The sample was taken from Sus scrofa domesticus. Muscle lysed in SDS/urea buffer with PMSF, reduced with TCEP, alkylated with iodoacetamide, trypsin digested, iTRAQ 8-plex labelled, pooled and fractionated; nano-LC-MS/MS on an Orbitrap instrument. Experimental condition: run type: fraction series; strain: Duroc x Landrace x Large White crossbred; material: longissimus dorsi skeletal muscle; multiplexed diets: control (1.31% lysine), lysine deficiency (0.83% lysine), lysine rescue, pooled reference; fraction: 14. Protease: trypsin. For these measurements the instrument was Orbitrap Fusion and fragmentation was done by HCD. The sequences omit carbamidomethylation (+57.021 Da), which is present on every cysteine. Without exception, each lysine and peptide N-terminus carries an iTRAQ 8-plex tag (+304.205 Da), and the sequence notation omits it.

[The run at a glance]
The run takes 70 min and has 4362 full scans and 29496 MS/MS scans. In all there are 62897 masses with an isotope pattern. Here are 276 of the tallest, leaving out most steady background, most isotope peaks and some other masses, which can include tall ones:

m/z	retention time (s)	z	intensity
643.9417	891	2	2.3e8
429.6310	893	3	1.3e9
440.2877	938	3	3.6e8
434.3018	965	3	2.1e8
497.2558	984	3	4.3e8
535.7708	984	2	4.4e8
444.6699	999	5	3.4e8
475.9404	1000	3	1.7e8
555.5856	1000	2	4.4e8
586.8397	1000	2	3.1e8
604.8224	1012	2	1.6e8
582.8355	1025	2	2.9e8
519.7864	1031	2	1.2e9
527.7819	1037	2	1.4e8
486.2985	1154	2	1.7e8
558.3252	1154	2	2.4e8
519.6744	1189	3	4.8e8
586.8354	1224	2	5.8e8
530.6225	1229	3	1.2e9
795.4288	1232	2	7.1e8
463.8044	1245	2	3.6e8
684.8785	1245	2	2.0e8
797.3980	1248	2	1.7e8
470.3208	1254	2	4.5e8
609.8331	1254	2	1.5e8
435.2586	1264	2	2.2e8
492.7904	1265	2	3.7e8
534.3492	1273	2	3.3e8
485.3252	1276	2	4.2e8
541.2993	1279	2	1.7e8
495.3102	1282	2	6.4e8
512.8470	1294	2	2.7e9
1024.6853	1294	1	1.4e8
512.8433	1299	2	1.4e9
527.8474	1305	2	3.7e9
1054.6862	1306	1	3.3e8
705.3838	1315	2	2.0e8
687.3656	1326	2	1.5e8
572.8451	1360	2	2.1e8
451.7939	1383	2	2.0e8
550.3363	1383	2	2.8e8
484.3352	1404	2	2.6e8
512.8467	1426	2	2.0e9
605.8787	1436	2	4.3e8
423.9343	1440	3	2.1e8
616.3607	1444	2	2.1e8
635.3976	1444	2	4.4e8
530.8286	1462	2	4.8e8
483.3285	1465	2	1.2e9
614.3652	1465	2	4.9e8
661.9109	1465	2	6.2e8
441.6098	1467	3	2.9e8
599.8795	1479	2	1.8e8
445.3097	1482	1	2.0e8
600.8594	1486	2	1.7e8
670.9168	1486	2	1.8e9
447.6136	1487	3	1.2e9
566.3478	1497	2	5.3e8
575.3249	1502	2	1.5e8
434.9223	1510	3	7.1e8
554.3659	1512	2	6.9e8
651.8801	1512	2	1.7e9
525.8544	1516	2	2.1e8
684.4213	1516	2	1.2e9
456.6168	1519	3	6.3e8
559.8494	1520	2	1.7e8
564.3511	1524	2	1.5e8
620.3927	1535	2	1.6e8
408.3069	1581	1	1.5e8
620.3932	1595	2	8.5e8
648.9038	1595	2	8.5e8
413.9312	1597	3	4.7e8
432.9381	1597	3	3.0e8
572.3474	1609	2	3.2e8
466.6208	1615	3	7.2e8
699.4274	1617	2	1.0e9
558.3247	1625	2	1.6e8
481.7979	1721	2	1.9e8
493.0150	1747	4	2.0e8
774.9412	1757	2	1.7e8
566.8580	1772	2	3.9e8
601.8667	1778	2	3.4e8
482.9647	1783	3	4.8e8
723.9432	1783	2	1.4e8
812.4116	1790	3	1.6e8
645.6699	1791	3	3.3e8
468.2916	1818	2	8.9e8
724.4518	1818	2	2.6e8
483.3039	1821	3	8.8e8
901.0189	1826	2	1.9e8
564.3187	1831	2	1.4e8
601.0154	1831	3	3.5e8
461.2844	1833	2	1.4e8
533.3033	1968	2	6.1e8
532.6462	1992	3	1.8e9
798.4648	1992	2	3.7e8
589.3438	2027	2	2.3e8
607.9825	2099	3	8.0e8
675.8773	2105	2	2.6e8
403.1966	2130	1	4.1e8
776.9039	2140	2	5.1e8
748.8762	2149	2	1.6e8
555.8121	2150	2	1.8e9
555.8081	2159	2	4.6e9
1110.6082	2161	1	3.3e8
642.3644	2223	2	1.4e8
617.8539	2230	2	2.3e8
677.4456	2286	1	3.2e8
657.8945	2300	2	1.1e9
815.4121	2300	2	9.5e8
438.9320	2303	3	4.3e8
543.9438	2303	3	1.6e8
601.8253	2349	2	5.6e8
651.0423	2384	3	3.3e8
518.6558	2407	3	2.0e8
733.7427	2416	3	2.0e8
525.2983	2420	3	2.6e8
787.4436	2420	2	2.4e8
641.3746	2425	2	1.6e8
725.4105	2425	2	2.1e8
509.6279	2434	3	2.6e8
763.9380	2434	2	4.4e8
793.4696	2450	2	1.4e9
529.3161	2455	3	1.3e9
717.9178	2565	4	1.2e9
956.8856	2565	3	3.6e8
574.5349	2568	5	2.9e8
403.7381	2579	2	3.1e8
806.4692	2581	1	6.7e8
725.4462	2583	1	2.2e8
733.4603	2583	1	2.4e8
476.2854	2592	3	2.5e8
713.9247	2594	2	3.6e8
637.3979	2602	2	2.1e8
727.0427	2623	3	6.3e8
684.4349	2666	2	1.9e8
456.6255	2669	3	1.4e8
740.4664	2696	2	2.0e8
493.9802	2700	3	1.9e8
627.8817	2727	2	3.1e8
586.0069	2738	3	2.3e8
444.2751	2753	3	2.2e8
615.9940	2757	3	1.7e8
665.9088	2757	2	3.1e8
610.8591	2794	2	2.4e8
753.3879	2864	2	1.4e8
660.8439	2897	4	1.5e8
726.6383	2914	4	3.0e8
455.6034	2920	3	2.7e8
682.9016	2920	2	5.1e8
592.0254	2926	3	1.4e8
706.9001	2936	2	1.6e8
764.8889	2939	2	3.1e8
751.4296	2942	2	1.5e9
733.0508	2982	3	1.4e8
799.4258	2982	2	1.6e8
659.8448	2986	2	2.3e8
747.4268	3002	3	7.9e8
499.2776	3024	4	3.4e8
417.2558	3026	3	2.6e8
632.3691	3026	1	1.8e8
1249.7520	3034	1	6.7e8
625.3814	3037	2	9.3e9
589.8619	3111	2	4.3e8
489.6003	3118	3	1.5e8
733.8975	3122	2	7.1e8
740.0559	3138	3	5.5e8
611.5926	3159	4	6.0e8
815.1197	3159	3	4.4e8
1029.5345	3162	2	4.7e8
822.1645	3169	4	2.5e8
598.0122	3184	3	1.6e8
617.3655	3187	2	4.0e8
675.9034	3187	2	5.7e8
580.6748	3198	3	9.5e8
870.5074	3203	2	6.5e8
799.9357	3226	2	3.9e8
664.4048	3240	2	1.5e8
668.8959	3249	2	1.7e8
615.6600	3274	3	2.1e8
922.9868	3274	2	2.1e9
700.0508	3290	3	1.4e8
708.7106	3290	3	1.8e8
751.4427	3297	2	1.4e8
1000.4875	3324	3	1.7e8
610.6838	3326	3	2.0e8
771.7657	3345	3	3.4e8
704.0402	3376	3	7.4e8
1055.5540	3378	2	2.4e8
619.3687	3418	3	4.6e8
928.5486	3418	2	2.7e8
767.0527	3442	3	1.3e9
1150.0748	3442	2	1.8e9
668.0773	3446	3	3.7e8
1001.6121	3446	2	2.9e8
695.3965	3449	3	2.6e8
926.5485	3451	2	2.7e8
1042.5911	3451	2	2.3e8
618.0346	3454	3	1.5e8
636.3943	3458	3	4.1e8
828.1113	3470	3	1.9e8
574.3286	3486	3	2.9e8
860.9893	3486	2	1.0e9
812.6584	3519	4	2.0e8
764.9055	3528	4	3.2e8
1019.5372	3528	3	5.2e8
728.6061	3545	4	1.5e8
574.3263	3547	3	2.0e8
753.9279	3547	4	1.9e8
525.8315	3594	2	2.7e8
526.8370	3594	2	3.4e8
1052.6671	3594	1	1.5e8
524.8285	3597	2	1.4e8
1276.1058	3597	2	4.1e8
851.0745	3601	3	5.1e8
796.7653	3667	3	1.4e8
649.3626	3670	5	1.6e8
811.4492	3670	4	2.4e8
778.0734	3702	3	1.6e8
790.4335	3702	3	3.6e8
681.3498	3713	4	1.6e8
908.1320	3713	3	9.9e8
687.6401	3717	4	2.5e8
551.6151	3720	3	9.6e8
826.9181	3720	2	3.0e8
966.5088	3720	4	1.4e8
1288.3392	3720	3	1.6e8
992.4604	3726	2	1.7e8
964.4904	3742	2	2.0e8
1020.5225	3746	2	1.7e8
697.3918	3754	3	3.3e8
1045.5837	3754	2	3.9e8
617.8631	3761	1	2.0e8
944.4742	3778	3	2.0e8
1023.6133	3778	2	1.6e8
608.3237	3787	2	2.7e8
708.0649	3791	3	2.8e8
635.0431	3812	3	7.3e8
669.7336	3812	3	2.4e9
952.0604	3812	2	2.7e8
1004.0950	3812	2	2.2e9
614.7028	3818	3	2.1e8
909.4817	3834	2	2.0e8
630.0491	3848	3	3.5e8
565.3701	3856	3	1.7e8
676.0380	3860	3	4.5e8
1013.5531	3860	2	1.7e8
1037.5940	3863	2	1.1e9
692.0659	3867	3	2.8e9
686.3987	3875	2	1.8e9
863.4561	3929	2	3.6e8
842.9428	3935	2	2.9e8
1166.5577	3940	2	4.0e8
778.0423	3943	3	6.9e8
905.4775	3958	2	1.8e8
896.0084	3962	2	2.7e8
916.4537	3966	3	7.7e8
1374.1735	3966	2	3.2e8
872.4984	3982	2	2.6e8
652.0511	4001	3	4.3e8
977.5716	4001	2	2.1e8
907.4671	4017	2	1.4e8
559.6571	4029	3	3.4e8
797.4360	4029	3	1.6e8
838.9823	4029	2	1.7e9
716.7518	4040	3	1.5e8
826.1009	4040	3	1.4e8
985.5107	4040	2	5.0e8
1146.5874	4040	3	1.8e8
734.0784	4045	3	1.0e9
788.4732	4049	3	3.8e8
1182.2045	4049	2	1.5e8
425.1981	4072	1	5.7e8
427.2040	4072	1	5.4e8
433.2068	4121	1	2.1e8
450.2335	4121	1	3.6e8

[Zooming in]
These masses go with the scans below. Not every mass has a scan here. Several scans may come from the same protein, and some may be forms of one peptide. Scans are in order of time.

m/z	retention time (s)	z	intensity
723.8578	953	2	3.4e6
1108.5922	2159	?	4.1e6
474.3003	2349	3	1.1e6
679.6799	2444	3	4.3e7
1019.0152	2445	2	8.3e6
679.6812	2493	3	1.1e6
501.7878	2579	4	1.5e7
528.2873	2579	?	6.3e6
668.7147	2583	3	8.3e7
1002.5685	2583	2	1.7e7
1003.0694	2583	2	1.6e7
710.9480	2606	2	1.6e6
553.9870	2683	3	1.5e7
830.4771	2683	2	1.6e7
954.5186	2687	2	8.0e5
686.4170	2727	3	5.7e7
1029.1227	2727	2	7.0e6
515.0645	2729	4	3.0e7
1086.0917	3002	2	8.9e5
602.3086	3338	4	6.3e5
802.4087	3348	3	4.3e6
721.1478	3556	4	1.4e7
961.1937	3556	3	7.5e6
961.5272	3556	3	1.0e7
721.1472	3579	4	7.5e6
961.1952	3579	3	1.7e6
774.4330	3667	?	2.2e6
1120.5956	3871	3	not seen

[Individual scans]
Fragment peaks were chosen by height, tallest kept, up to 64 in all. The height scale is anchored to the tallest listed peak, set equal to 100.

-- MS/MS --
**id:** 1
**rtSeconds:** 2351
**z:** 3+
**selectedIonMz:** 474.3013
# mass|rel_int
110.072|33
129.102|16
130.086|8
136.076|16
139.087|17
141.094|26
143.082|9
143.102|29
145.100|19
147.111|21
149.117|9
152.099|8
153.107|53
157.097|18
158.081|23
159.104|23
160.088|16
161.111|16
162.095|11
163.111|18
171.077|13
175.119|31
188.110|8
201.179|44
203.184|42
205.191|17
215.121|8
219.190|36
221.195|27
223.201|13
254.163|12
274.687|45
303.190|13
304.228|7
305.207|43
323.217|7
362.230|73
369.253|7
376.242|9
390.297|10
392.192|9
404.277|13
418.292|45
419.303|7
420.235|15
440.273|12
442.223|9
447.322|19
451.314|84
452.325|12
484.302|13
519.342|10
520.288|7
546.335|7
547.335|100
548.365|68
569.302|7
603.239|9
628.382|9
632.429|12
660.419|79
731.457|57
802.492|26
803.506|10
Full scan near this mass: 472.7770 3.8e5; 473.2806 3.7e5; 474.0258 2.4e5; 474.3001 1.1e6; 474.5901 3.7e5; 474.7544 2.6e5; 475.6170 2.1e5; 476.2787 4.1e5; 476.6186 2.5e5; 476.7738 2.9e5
Peptide call: LELAAAPK
Estimated confidence: 99%
Protein: Titin (A0A480SN35)
Peaks accounted for: {"451.314": "y1", "548.365": "y2", "274.687": "y2++", "418.292": "b1", "547.335": "b2", "660.419": "b3", "731.457": "b4", "802.492": "b5", "390.297": "a1", "519.342": "a2", "632.429": "a3"}

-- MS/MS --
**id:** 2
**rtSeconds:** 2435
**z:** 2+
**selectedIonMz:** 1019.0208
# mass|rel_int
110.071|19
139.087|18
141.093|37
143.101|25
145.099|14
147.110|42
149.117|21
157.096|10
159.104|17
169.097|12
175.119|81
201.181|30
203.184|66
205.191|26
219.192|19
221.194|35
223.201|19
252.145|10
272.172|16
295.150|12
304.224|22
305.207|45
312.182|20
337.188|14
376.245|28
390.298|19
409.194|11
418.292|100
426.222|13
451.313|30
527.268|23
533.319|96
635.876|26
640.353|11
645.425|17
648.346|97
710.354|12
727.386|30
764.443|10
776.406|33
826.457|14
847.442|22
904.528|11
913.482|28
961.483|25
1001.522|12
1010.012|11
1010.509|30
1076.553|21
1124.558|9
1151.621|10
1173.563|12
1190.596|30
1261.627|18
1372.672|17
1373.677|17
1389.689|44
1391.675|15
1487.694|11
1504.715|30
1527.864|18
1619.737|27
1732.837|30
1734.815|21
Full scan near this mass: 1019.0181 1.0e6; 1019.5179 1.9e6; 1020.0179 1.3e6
Peptide call: LDDQANYSVSLTNHR
Estimated confidence: 99%
Protein: Titin (A0A480SN35)
Peaks accounted for: {"175.119": "y1", "312.182": "y2", "426.222": "y3", "527.268": "y4", "640.353": "y5", "727.386": "y6", "826.457": "y7", "913.482": "y8", "1076.553": "y9", "1190.596": "y10", "1261.627": "y11", "1389.689": "y12", "1504.715": "y13", "1619.737": "y14", "418.292": "b1", "533.319": "b2", "648.346": "b3", "776.406": "b4", "847.442": "b5", "961.483": "b6", "1124.558": "b7", "295.150": "y2-NH3", "409.194": "y3-NH3", "710.354": "y6-NH3", "1173.563": "y10-NH3", "1372.672": "y12-NH3", "1487.694": "y13-NH3", "390.298": "a1", "1010.012": "prec-H2O++", "1010.509": "prec-NH3++", "110.071": "immonium H", "1373.677": "y12-NH3 isotope"}

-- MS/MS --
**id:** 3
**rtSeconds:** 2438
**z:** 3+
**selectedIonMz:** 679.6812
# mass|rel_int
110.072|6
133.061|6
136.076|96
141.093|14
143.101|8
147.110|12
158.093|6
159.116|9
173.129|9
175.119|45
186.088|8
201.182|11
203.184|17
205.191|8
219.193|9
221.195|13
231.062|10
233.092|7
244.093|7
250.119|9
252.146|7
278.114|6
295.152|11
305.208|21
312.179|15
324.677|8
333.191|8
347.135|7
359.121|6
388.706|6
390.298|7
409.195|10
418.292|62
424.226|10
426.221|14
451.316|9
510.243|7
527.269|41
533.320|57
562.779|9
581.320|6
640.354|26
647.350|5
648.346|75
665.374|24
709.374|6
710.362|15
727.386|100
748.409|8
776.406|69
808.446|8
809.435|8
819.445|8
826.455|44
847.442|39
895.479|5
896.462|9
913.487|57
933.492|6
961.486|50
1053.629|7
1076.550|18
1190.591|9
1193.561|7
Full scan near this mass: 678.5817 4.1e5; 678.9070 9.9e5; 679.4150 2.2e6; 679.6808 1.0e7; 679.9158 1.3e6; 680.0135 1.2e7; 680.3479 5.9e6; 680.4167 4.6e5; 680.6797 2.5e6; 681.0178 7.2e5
Same neutral mass as scan 2, at another charge and at about the same time. The peaks in common include that scan's y3, y4, y5, y6, y7, y8, y9 and y10.
Peptide call: LDDQANYSVSLTNHR
Estimated confidence: 99%
Protein: Titin (A0A480SN35)
Peaks accounted for: {"175.119": "y1", "312.179": "y2", "426.221": "y3", "527.269": "y4", "640.354": "y5", "727.386": "y6", "826.455": "y7", "913.487": "y8", "1076.550": "y9", "1190.591": "y10", "533.320": "b2", "648.346": "b3", "776.406": "b4", "847.442": "b5", "961.486": "b6", "158.093": "y1-NH3", "295.152": "y2-NH3", "409.195": "y3-NH3", "510.243": "y4-NH3", "709.374": "y6-H2O", "710.362": "y6-NH3", "808.446": "y7-H2O", "809.435": "y7-NH3", "895.479": "y8-H2O", "896.462": "y8-NH3", "933.492": "a6", "186.088": "AN internal", "231.062": "DD internal", "244.093": "DQ internal", "250.119": "NY-CO internal", "278.114": "NY internal", "359.121": "DDQ internal", "110.072": "immonium H", "136.076": "immonium Y"}

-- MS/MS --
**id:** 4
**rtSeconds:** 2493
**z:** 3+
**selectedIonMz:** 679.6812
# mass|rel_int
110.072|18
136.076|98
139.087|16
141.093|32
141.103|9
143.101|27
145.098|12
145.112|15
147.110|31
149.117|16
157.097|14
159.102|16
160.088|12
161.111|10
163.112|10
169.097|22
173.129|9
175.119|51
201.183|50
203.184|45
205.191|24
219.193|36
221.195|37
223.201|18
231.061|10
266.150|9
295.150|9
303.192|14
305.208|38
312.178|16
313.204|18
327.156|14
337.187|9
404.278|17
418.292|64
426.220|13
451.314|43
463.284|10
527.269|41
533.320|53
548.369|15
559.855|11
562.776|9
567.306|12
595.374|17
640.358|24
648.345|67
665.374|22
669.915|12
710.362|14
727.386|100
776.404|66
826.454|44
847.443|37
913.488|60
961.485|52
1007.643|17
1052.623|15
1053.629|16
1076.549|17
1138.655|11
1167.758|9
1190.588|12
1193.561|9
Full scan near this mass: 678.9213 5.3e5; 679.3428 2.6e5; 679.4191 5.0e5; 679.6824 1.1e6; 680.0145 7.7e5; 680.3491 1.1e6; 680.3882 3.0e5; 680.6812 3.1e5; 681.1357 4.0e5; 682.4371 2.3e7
Same precursor as scan 3. Shared peaks include scan 3's y3, y4, y5, y6, y7, y8, y9 and y10.
Peptide call: LDDQANYSVSLTNHR
Estimated confidence: 99%
Protein: Titin (A0A480SN35)
Peaks accounted for: {"175.119": "y1", "312.178": "y2", "426.220": "y3", "527.269": "y4", "640.358": "y5", "727.386": "y6", "826.454": "y7", "913.488": "y8", "1076.549": "y9", "1190.588": "y10", "418.292": "b1", "533.320": "b2", "648.345": "b3", "776.404": "b4", "847.443": "b5", "961.485": "b6", "295.150": "y2-NH3", "710.362": "y6-NH3", "1193.561": "b8-H2O", "231.061": "DD internal", "110.072": "immonium H", "136.076": "immonium Y"}

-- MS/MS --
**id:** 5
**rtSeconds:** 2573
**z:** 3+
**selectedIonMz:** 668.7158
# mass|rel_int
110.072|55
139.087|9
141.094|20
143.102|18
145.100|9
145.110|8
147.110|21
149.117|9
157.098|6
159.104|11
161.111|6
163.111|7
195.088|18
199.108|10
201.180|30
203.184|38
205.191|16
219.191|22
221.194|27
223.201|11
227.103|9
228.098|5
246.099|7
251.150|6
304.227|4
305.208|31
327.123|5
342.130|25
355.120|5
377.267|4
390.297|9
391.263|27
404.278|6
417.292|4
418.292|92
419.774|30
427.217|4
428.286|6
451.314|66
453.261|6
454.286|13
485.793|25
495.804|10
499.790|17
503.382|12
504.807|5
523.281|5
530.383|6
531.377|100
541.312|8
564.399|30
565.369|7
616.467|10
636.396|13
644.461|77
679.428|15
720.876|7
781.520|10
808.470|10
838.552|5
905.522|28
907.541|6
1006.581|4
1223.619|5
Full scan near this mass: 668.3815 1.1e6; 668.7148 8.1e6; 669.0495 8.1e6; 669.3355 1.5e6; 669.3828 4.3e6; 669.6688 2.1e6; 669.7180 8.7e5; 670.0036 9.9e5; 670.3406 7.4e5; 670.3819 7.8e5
Peptide call: LIIHGCTPEDIK
Estimated confidence: 99%
Protein: Titin (A0A480SN35)
Peaks accounted for: {"451.314": "y1", "564.399": "y2", "679.428": "y3", "808.470": "y4", "905.522": "y5", "453.261": "y5++", "1006.581": "y6", "1223.619": "y8", "418.292": "b1", "531.377": "b2", "644.461": "b3", "781.520": "b4", "391.263": "b4++", "838.552": "b5", "419.774": "b5++", "499.790": "b6++", "720.876": "b10++", "541.312": "b7-H2O++", "390.297": "a1", "503.382": "a2", "616.467": "a3", "195.088": "HG internal", "199.108": "TP internal", "227.103": "PE internal", "251.150": "IH internal", "342.130": "PED internal", "110.072": "immonium H"}

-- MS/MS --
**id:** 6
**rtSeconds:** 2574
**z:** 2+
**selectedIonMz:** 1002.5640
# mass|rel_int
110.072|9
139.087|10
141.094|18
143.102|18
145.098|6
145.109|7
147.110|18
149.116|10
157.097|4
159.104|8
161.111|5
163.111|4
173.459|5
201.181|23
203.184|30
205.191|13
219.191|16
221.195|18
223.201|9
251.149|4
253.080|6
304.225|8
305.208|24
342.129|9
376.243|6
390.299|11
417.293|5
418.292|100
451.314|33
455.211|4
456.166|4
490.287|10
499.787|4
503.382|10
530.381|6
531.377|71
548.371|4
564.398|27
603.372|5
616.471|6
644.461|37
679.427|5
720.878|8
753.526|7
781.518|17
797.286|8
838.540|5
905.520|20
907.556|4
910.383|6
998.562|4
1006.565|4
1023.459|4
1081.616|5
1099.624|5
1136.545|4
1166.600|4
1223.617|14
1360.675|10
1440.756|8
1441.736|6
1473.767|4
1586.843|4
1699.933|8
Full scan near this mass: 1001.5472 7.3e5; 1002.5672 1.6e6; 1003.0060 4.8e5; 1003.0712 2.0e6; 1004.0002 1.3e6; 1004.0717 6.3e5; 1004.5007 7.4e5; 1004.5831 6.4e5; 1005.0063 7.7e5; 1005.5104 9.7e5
Same neutral mass as scan 5, in a different charge state and at about the same time. Recurring here: scan 5's b6++, b10++, y1, y2, y3, y5, y6 and y8.
Peptide call: LIIHGCTPEDIK
Estimated confidence: 99%
Protein: Titin (A0A480SN35)
Peaks accounted for: {"451.314": "y1", "564.398": "y2", "679.427": "y3", "905.520": "y5", "1006.565": "y6", "1166.600": "y7", "1223.617": "y8", "1360.675": "y9", "1473.767": "y10", "1586.843": "y11", "418.292": "b1", "531.377": "b2", "644.461": "b3", "781.518": "b4", "838.540": "b5", "998.562": "b6", "499.787": "b6++", "1099.624": "b7", "720.878": "b10++", "1081.616": "b7-H2O", "390.299": "a1", "503.382": "a2", "616.471": "a3", "753.526": "a4", "251.149": "IH internal", "342.129": "PED internal", "455.211": "PEDI internal", "456.166": "HGCT internal", "110.072": "immonium H", "305.208": "tag ion"}

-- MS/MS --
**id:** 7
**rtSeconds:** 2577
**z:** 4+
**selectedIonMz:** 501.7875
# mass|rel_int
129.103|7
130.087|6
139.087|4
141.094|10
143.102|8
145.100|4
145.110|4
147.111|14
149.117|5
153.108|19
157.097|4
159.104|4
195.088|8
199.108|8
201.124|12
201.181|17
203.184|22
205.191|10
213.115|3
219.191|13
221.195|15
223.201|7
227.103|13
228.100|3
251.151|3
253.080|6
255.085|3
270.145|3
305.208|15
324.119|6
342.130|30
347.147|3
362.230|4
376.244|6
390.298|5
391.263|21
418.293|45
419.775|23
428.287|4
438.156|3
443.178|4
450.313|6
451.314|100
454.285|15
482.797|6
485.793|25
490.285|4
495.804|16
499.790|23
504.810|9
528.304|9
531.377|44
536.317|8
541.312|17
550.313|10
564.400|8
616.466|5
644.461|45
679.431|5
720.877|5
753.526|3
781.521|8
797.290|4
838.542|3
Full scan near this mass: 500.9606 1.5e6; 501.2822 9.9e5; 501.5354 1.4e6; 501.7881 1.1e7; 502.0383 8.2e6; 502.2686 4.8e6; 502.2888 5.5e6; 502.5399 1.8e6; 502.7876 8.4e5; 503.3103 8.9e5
Same neutral mass as scan 5, in a different charge state and at about the same time. Shared peaks include that scan's b4++, b5, b5++, b6++, b10++, y1, y2 and y3.
Peptide call: LIIHGCTPEDIK
Estimated confidence: 99%
Protein: Titin (A0A480SN35)
Peaks accounted for: {"451.314": "y1", "564.400": "y2", "679.431": "y3", "418.293": "b1", "531.377": "b2", "644.461": "b3", "781.521": "b4", "391.263": "b4++", "838.542": "b5", "419.775": "b5++", "499.790": "b6++", "550.313": "b7++", "720.877": "b10++", "541.312": "b7-H2O++", "390.298": "a1", "616.466": "a3", "753.526": "a4", "195.088": "HG internal", "199.108": "TP internal", "227.103": "PE internal", "251.151": "IH internal", "324.119": "PED-H2O internal", "342.130": "PED internal", "443.178": "TPED internal"}

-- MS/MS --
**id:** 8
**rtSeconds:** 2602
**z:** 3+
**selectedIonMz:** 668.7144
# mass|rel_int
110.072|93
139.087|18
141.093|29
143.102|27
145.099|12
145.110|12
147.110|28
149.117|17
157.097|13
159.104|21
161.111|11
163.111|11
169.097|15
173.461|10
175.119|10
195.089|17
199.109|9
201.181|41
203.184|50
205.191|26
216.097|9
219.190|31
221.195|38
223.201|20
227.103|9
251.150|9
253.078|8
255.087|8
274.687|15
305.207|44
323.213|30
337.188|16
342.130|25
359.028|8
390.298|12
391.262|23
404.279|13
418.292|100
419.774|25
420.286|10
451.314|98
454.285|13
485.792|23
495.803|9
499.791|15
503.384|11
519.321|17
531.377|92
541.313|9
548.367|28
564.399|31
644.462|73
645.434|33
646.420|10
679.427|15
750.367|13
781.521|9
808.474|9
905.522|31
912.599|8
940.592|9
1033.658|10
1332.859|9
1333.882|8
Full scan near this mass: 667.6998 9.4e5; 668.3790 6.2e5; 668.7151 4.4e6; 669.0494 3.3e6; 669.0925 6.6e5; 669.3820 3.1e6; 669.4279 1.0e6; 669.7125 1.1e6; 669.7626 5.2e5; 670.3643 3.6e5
The same neutral mass as scan 7, in a different charge state and at about the same time. Recurring here: that scan's b3, b4, b4++, b5++, b6++, y1, y2 and y3.
Peptide call: LIIHGCTPEDIK
Estimated confidence: 99%
Protein: Titin (A0A480SN35)
Peaks accounted for: {"451.314": "y1", "564.399": "y2", "679.427": "y3", "808.474": "y4", "905.522": "y5", "418.292": "b1", "531.377": "b2", "644.462": "b3", "781.521": "b4", "391.262": "b4++", "419.774": "b5++", "499.791": "b6++", "541.313": "b7-H2O++", "390.298": "a1", "503.384": "a2", "195.089": "HG internal", "199.109": "TP internal", "227.103": "PE internal", "251.150": "IH internal", "342.130": "PED internal", "110.072": "immonium H"}

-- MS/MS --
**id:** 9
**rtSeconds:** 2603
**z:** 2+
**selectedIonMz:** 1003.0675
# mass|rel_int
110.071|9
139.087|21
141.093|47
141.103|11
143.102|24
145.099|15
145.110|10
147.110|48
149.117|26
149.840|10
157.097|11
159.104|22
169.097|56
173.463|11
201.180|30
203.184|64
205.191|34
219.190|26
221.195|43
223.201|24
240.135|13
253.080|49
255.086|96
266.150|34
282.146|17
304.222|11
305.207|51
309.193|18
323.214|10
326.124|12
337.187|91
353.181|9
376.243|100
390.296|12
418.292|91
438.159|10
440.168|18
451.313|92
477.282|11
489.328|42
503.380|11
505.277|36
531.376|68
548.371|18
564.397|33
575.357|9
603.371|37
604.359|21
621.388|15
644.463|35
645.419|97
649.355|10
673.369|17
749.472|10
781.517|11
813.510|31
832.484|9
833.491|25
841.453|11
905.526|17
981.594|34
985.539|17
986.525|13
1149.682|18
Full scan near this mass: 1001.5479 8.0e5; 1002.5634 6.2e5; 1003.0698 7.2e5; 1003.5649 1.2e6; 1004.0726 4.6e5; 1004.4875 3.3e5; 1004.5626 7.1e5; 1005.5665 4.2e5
Peptide call: LIIHGCTPEDIK as its M+1 isotope
Estimated confidence: 99%
Protein: Titin (A0A480SN35)
Peaks accounted for: {"451.313": "y1", "564.397": "y2", "905.526": "y5", "418.292": "b1", "531.376": "b2", "644.463": "b3", "781.517": "b4", "390.296": "a1", "503.380": "a2", "110.071": "immonium H", "305.207": "tag ion"}

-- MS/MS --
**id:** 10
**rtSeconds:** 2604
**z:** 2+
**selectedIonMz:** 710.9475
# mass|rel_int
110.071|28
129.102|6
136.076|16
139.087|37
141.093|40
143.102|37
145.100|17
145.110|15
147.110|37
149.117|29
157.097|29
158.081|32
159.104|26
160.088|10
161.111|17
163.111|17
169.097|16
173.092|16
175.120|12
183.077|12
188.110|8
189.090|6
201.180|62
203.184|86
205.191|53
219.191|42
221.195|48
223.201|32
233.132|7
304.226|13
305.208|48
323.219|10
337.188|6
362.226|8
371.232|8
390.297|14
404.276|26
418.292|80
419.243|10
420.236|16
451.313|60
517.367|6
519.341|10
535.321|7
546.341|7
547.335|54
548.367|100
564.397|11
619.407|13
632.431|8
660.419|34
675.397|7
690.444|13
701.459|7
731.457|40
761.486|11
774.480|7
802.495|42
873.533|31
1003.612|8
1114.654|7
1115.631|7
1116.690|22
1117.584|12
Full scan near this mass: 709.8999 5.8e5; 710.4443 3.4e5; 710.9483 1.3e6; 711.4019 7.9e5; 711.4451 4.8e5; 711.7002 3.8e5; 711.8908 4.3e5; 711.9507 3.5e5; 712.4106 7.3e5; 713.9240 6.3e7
Same neutral mass as scan 1, at another charge, but 4 min later. Shared peaks include that scan's b1, b2, b3, b4, b5, y1 and y2.
Peptide call: LELAAAPK
Estimated confidence: 99%
Protein: Titin (A0A480SN35)
Peaks accounted for: {"451.313": "y1", "548.367": "y2", "619.407": "y3", "690.444": "y4", "761.486": "y5", "1003.612": "y7", "418.292": "b1", "547.335": "b2", "660.419": "b3", "731.457": "b4", "802.495": "b5", "873.533": "b6", "390.297": "a1", "519.341": "a2", "632.431": "a3"}

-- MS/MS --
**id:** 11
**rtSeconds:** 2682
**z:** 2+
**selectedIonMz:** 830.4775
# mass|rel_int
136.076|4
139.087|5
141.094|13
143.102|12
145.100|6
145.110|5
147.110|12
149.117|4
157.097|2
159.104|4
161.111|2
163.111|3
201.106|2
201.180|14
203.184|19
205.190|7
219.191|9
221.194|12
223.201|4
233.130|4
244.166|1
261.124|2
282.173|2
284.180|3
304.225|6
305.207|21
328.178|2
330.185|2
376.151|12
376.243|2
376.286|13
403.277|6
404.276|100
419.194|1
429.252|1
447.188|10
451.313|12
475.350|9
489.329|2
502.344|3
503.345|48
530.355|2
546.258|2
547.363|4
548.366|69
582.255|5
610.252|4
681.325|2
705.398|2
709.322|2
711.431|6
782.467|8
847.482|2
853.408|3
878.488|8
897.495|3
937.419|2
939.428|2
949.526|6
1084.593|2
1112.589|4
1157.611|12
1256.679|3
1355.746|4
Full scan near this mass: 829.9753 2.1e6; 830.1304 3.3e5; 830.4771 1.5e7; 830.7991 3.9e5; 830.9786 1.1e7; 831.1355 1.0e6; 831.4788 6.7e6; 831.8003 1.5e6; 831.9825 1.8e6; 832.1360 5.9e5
Peptide call: VVPYDAYPK
Estimated confidence: 99%
Protein: Titin (A0A480SN35)
Peaks accounted for: {"451.313": "y1", "548.366": "y2", "711.431": "y3", "782.467": "y4", "897.495": "y5", "1157.611": "y7", "1256.679": "y8", "404.276": "b1", "503.345": "b2", "878.488": "b5", "949.526": "b6", "1112.589": "b7", "530.355": "y2-H2O", "376.286": "a1", "475.350": "a2", "1084.593": "a7", "233.130": "PY-CO internal", "261.124": "PY internal", "376.151": "PYD internal", "447.188": "PYDA internal", "610.252": "PYDAY internal", "136.076": "immonium Y"}

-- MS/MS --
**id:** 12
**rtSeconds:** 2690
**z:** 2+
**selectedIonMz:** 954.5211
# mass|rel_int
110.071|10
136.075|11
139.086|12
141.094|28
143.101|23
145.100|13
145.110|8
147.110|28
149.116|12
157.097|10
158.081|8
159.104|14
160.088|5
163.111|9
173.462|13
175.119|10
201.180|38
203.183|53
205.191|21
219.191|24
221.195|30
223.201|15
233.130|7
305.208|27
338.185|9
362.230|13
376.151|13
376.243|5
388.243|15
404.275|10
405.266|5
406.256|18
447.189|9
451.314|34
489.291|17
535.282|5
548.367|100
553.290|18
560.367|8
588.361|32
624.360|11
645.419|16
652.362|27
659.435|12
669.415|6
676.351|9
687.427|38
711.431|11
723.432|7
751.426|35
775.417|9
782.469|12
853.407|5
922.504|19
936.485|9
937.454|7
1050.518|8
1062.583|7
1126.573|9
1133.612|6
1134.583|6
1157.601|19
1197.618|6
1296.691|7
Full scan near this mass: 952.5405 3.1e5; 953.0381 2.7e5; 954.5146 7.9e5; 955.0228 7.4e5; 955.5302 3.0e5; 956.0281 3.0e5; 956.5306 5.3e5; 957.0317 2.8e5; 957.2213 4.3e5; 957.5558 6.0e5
Relative to scan 11, this peptide measures about 248.09 Da heavier. Shared peaks include scan 11's y1, y2, y3, y4 and y7. Shifted by that mass: scan 11's b1 to 652.362 (b3 here), b2 to 751.426 (b4 here), b5 to 1126.573 (b7 here), b6 to 1197.618 (b8 here).
Peptide call: TM[Oxidation]VVPYDAYPK
Estimated confidence: 99%
Protein: Titin (A0A480SN35)
Peaks accounted for: {"451.314": "y1", "548.367": "y2", "711.431": "y3", "782.469": "y4", "1157.601": "y7", "406.256": "b1", "553.290": "b2", "652.362": "b3", "751.426": "b4", "1126.573": "b7", "1197.618": "b8", "489.291": "b2-CH4SO", "535.282": "b2-H2O", "588.361": "b3-CH4SO", "687.427": "b4-CH4SO", "1133.612": "b8-CH4SO", "624.360": "a3", "723.432": "a4", "136.075": "immonium Y"}

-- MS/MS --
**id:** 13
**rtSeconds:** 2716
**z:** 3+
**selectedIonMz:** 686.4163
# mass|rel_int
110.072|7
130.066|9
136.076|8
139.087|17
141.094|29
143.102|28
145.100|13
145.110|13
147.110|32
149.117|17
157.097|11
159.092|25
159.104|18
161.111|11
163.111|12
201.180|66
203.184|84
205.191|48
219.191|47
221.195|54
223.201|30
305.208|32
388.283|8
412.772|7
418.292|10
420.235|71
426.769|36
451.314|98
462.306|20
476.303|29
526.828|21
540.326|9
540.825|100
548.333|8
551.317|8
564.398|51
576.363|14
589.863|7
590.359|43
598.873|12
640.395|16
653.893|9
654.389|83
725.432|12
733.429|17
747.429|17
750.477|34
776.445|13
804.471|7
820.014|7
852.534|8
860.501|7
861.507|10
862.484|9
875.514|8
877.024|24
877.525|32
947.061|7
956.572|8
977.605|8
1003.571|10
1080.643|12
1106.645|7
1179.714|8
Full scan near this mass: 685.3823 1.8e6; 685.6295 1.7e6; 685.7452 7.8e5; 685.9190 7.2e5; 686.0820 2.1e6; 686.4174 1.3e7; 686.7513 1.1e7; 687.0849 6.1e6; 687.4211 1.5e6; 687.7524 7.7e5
Peptide call: DKVEVQWLK
Estimated confidence: 99%
Protein: Titin (A0A480SN35)
Peaks accounted for: {"451.314": "y1", "564.398": "y2", "750.477": "y3", "977.605": "y5", "1106.645": "y6", "420.235": "b1", "852.534": "b2", "426.769": "b2++", "476.303": "b3++", "1080.643": "b4", "540.825": "b4++", "1179.714": "b5", "590.359": "b5++", "654.389": "b6++", "747.429": "b7++", "861.507": "y4-NH3", "159.092": "immonium W"}

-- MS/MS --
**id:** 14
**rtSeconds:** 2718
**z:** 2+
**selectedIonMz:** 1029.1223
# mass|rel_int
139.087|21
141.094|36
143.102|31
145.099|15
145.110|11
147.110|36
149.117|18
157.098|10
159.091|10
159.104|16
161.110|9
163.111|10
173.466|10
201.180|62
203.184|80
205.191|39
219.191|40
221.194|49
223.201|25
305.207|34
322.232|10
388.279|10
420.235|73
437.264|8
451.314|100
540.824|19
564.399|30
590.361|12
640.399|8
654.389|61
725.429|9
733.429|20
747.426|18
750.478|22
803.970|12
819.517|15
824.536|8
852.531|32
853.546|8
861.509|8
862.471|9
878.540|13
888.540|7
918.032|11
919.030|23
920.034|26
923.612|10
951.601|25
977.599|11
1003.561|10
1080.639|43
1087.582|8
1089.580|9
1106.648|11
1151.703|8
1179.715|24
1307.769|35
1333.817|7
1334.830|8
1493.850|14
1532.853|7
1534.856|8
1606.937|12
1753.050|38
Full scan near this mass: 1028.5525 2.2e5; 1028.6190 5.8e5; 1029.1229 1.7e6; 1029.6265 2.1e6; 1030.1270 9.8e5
The same neutral mass as scan 13, in a different charge state and at about the same time. Recurring here: that scan's b5++, b6++, b7++, y1, y2, y3, y5 and y6.
Peptide call: DKVEVQWLK
Estimated confidence: 99%
Protein: Titin (A0A480SN35)
Peaks accounted for: {"451.314": "y1", "564.399": "y2", "750.478": "y3", "878.540": "y4", "977.599": "y5", "1106.648": "y6", "819.517": "y8++", "420.235": "b1", "852.531": "b2", "951.601": "b3", "1080.639": "b4", "540.824": "b4++", "1179.715": "b5", "590.361": "b5++", "1307.769": "b6", "654.389": "b6++", "1493.850": "b7", "747.426": "b7++", "1606.937": "b8", "803.970": "b8++", "861.509": "y4-NH3", "824.536": "a2", "923.612": "a3", "159.091": "immonium W"}

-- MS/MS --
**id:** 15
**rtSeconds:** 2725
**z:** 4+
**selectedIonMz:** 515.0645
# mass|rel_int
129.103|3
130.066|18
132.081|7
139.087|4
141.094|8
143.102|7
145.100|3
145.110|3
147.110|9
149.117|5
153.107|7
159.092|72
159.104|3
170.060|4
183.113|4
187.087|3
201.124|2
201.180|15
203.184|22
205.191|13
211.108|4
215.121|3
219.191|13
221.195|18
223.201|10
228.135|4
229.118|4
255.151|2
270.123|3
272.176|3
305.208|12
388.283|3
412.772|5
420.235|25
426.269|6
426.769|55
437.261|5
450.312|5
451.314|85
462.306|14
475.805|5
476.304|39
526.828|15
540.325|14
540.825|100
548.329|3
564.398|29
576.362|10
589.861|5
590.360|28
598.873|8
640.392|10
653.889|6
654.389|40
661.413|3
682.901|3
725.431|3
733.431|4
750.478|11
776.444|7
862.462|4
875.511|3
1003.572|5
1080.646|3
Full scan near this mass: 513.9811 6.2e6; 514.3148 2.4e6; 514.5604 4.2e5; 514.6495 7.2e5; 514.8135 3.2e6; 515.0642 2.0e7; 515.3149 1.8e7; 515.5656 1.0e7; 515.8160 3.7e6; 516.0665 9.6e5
The same neutral mass as scan 14, in a different charge state and at about the same time. Shared peaks include scan 14's b1, b4, b4++, b5++, b6++, y1, y2 and y3.
Peptide call: DKVEVQWLK
Estimated confidence: 99%
Protein: Titin (A0A480SN35)
Peaks accounted for: {"451.314": "y1", "564.398": "y2", "750.478": "y3", "420.235": "b1", "426.769": "b2++", "476.304": "b3++", "1080.646": "b4", "540.825": "b4++", "590.360": "b5++", "654.389": "b6++", "201.124": "VE-CO internal", "211.108": "VE-H2O internal", "228.135": "VQ internal", "229.118": "VE internal", "661.413": "KVE internal", "159.092": "immonium W", "305.208": "tag ion"}

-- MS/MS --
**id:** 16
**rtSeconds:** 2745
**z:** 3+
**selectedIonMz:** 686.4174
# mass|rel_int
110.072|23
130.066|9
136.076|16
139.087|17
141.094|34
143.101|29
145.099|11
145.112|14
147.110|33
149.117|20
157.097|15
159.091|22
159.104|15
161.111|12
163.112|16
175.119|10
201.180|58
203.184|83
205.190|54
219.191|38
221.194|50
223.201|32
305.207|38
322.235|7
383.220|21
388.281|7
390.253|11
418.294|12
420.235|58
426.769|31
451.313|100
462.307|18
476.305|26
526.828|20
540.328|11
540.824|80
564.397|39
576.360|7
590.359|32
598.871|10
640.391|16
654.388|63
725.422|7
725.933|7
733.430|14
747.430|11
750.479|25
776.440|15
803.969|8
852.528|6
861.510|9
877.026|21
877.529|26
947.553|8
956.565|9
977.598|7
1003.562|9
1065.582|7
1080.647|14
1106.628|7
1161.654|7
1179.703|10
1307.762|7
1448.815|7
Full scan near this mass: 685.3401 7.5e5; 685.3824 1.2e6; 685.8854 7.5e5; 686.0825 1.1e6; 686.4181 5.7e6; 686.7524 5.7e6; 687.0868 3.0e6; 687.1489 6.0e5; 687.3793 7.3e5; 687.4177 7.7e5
Same neutral mass as scan 14, at another charge and at about the same time. Shared peaks include that scan's b6++, b7++, b8++, y1, y2, y3, y5 and y6.
Peptide call: DKVEVQWLK
Estimated confidence: 99%
Protein: Titin (A0A480SN35)
Peaks accounted for: {"451.313": "y1", "564.397": "y2", "750.479": "y3", "977.598": "y5", "1106.628": "y6", "420.235": "b1", "852.528": "b2", "426.769": "b2++", "476.305": "b3++", "1080.647": "b4", "540.824": "b4++", "1179.703": "b5", "590.359": "b5++", "1307.762": "b6", "654.388": "b6++", "747.430": "b7++", "803.969": "b8++", "861.510": "y4-NH3", "159.091": "immonium W"}

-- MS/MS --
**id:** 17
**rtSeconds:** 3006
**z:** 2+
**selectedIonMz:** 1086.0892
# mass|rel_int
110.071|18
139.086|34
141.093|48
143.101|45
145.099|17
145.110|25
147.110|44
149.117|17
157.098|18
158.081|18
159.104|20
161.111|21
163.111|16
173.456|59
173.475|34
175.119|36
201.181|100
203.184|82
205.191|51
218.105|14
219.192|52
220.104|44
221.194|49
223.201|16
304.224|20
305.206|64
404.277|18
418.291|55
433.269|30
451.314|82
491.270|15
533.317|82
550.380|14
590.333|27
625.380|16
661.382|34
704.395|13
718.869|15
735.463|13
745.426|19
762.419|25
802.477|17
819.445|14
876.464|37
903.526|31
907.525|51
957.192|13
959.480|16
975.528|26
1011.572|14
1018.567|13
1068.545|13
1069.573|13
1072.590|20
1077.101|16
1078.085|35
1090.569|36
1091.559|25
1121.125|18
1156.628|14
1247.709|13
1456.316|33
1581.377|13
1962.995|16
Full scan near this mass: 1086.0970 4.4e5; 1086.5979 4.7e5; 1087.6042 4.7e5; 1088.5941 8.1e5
Peptide call: LDQTGGVDFQAANVK
Estimated confidence: 99%
Protein: Titin (A0A480SN35)
Peaks accounted for: {"451.314": "y1", "550.380": "y2", "735.463": "y4", "418.291": "b1", "533.317": "b2", "661.382": "b3", "762.419": "b4", "819.445": "b5", "876.464": "b6", "975.528": "b7", "1090.569": "b8", "1077.101": "prec-H2O++"}

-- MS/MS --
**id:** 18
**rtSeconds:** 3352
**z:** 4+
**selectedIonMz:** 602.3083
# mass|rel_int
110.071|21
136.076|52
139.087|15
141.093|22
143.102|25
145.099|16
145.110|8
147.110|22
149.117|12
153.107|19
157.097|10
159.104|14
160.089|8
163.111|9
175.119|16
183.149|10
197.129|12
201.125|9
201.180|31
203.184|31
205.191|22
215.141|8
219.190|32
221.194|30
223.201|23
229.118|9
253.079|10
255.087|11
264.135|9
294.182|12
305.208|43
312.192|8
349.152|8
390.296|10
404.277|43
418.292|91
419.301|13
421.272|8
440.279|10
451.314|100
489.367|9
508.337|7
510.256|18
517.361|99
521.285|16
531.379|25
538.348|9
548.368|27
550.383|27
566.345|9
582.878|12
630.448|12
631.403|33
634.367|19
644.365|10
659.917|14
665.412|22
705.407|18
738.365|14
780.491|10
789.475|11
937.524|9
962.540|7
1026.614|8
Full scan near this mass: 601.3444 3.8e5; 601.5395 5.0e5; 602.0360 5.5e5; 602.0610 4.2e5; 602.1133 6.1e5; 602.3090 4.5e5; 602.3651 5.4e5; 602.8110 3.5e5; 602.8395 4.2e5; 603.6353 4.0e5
Peptide call: unidentified

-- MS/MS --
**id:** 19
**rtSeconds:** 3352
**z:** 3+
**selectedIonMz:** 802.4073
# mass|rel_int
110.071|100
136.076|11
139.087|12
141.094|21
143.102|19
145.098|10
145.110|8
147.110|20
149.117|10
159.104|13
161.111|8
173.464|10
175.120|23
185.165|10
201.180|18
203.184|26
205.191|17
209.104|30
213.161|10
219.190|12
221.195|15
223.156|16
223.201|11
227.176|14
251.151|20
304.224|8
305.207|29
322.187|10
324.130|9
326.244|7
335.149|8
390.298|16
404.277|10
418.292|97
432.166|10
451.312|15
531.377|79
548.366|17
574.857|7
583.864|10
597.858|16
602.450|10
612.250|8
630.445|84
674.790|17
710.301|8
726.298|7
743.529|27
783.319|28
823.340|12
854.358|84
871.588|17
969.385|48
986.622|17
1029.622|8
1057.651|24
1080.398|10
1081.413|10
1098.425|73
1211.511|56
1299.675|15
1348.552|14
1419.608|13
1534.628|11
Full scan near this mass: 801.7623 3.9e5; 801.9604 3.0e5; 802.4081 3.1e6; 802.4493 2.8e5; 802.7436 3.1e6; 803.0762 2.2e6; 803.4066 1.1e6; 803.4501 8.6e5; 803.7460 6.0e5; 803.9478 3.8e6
Peptide call: ILVIQN[Deamidated]AHLEDAGNYNCR
Estimated confidence: 99%
Protein: Titin (A0A480SN35)
Peaks accounted for: {"175.120": "y1", "335.149": "y2", "612.250": "y4", "726.298": "y5", "783.319": "y6", "854.358": "y7", "969.385": "y8", "1098.425": "y9", "1211.511": "y10", "1348.552": "y11", "674.790": "y11++", "1419.608": "y12", "710.301": "y12++", "1534.628": "y13", "418.292": "b1", "531.377": "b2", "630.445": "b3", "743.529": "b4", "871.588": "b5", "986.622": "b6", "1057.651": "b7", "597.858": "b8++", "432.166": "y3-NH3", "1080.398": "y9-H2O", "1081.413": "y9-NH3", "823.340": "y14-NH3++", "390.298": "a1", "602.450": "a3", "185.165": "LV-CO internal", "209.104": "AH internal", "213.161": "LV internal", "223.156": "HL-CO internal", "251.151": "HL internal", "322.187": "AHL internal", "324.130": "N[Deamidated]AH internal", "326.244": "LVI internal", "110.071": "immonium H", "136.076": "immonium Y"}

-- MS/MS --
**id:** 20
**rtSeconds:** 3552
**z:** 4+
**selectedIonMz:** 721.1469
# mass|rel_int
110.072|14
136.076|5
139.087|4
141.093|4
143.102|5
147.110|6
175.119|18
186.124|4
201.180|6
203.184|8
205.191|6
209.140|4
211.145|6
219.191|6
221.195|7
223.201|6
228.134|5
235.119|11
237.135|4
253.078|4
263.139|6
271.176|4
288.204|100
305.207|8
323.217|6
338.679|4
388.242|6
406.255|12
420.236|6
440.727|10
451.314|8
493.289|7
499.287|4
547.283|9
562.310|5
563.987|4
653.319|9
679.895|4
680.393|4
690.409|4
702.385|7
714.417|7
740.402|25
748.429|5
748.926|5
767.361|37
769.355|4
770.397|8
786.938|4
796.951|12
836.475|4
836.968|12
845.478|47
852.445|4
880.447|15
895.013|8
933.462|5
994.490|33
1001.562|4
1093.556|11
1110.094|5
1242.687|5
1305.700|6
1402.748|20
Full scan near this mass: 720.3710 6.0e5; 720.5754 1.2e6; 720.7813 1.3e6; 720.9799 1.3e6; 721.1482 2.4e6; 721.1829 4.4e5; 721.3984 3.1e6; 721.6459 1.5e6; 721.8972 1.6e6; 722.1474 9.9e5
Peptide call: TSCNLNVVPPHVEFLRPLTDLR
Estimated confidence: 99%
Protein: Titin (A0A480SN35)
Peaks accounted for: {"175.119": "y1", "288.204": "y2", "714.417": "y6", "679.895": "y11++", "748.429": "y12++", "499.287": "y12+++", "796.951": "y13++", "845.478": "y14++", "563.987": "y14+++", "895.013": "y15++", "1001.562": "y17++", "406.255": "b1", "493.289": "b2", "653.319": "b3", "767.361": "b4", "880.447": "b5", "994.490": "b6", "1093.556": "b7", "271.176": "y2-NH3", "1242.687": "y10-NH3", "836.475": "y14-H2O++", "836.968": "y14-NH3++", "209.140": "HV-CO internal", "211.145": "PL internal", "228.134": "NL internal", "235.119": "PH internal", "237.135": "HV internal", "110.072": "immonium H", "680.393": "y11++ isotope", "748.926": "y12++ isotope"}

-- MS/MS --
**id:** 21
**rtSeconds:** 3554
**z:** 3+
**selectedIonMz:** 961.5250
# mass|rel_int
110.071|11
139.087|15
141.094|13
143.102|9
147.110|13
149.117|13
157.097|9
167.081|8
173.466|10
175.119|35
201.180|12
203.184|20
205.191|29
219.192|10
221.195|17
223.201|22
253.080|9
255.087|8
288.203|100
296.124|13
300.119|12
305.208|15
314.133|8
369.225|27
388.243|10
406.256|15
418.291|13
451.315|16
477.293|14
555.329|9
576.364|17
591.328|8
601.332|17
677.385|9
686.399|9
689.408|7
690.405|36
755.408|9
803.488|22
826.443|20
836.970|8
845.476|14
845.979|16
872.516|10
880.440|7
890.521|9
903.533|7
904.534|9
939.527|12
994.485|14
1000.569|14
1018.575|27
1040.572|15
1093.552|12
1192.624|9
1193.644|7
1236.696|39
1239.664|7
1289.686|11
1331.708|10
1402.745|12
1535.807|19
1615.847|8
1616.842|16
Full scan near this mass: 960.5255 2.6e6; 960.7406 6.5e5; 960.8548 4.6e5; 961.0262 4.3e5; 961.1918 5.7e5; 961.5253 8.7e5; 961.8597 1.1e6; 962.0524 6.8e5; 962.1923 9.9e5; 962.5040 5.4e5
Peptide call: TSCNLNVVPPHVEFLRPLTDLR as its M+1 isotope
Estimated confidence: 90%
Protein: Titin (A0A480SN35)
Peaks accounted for: {"175.119": "y1", "288.203": "y2", "845.476": "y14++", "406.256": "b1", "880.440": "b5", "994.485": "b6", "1093.552": "b7", "1192.624": "b8", "1289.686": "b9", "836.970": "y14-NH3++", "110.071": "immonium H", "845.979": "y14++ isotope"}

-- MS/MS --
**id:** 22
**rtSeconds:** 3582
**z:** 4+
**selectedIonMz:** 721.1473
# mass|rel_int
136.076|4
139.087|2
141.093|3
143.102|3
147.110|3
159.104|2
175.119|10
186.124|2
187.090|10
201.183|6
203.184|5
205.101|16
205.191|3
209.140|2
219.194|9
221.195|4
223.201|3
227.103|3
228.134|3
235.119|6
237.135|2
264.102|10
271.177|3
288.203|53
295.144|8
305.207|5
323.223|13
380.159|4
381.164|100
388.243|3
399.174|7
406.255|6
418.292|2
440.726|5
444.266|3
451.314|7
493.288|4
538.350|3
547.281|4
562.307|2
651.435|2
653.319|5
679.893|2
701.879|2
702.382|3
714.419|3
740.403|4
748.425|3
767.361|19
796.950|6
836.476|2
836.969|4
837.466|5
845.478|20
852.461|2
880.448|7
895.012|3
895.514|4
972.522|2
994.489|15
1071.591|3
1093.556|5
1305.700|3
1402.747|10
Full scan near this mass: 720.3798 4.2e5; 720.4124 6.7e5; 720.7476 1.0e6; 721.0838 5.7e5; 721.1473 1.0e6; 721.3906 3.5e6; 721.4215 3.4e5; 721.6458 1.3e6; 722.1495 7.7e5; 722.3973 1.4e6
The same precursor as scan 20. The peaks in common include that scan's y1, y2, y6, y11++, y12++, y13++, y14++ and y15++.
Peptide call: TSCNLNVVPPHVEFLRPLTDLR
Estimated confidence: 99%
Protein: Titin (A0A480SN35)
Peaks accounted for: {"175.119": "y1", "288.203": "y2", "714.419": "y6", "679.893": "y11++", "748.425": "y12++", "796.950": "y13++", "845.478": "y14++", "895.012": "y15++", "406.255": "b1", "493.288": "b2", "653.319": "b3", "767.361": "b4", "880.448": "b5", "994.489": "b6", "1093.556": "b7", "271.177": "y2-NH3", "836.476": "y14-H2O++", "836.969": "y14-NH3++", "837.466": "y14-NH3++ isotope", "895.514": "y15++ isotope"}

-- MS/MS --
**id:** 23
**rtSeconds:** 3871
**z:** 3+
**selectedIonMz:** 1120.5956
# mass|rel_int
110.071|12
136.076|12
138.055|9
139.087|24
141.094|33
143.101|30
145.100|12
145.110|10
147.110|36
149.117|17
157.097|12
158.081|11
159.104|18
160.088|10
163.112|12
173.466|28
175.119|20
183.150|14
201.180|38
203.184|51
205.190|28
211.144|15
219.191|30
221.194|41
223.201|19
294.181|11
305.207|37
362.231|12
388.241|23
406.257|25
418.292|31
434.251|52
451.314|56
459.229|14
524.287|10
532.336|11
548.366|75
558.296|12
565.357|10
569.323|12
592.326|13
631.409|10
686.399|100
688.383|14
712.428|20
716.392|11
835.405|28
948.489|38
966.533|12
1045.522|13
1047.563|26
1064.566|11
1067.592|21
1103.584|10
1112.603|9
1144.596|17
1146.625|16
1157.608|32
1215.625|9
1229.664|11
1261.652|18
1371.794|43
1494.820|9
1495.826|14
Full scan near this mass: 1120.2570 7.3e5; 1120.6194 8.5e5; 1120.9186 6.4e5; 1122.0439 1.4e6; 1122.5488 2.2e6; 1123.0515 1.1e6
Peptide call: TADQDLVVDVGQPLTM[Oxidation]VVPYDAYPK as its M+1 isotope
Estimated confidence: 70%
Competing matches: TADQDLVVDVGQP[Oxidation]LTMVVPYDAYPK as its M+1 isotope - 20%
Protein: Titin (A0A480SN35)
Peaks accounted for (top candidate): {"451.314": "y1", "548.366": "y2", "1157.608": "y7", "406.257": "b1", "592.326": "b3", "835.405": "b5", "948.489": "b6", "1047.563": "b7", "1146.625": "b8", "1261.652": "b9", "558.296": "PLTM[Oxidation]V internal", "136.076": "immonium Y"}

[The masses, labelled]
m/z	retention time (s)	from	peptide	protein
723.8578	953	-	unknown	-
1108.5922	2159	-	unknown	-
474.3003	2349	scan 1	LELAAAPK	Titin (A0A480SN35)
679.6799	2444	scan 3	LDDQANYSVSLTNHR	Titin (A0A480SN35)
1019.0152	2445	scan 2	LDDQANYSVSLTNHR	Titin (A0A480SN35)
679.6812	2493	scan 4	LDDQANYSVSLTNHR	Titin (A0A480SN35)
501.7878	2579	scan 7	LIIHGCTPEDIK	Titin (A0A480SN35)
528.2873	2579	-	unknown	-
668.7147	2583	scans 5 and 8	LIIHGCTPEDIK	Titin (A0A480SN35)
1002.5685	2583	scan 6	LIIHGCTPEDIK	Titin (A0A480SN35)
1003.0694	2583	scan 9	LIIHGCTPEDIK as its M+1 isotope	Titin (A0A480SN35)
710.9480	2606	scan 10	LELAAAPK	Titin (A0A480SN35)
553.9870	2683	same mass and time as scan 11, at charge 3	VVPYDAYPK	Titin (A0A480SN35)
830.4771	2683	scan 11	VVPYDAYPK	Titin (A0A480SN35)
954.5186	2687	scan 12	TM[Oxidation]VVPYDAYPK	Titin (A0A480SN35)
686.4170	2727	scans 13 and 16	DKVEVQWLK	Titin (A0A480SN35)
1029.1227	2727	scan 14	DKVEVQWLK	Titin (A0A480SN35)
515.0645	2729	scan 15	DKVEVQWLK	Titin (A0A480SN35)
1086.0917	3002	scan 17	LDQTGGVDFQAANVK	Titin (A0A480SN35)
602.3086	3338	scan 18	unknown	-
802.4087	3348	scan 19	ILVIQN[Deamidated]AHLEDAGNYNCR	Titin (A0A480SN35)
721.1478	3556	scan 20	TSCNLNVVPPHVEFLRPLTDLR	Titin (A0A480SN35)
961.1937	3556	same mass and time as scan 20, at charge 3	TSCNLNVVPPHVEFLRPLTDLR	Titin (A0A480SN35)
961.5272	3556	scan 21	TSCNLNVVPPHVEFLRPLTDLR as its M+1 isotope	Titin (A0A480SN35)
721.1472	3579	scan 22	TSCNLNVVPPHVEFLRPLTDLR	Titin (A0A480SN35)
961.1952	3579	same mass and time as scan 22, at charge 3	TSCNLNVVPPHVEFLRPLTDLR	Titin (A0A480SN35)
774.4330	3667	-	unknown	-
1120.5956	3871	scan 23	TADQDLVVDVGQPLTM[Oxidation]VVPYDAYPK as its M+1 isotope (site uncertain)	Titin (A0A480SN35)

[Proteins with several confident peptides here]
- Scans 1, 2, 3, 4, 5, 6, 7, 8, 9, 10, 11, 12, 13, 14, 15, 16, 17, 19, 20, 21, 22 and 23: 10 peptides of Titin (A0A480SN35). These scans cover residues 6945-6959, 7116-7127, 7138-7159, 7293-7310, 7478-7492, 7713-7721, 7769-7776 and 7779-7803 of its 28113 residues.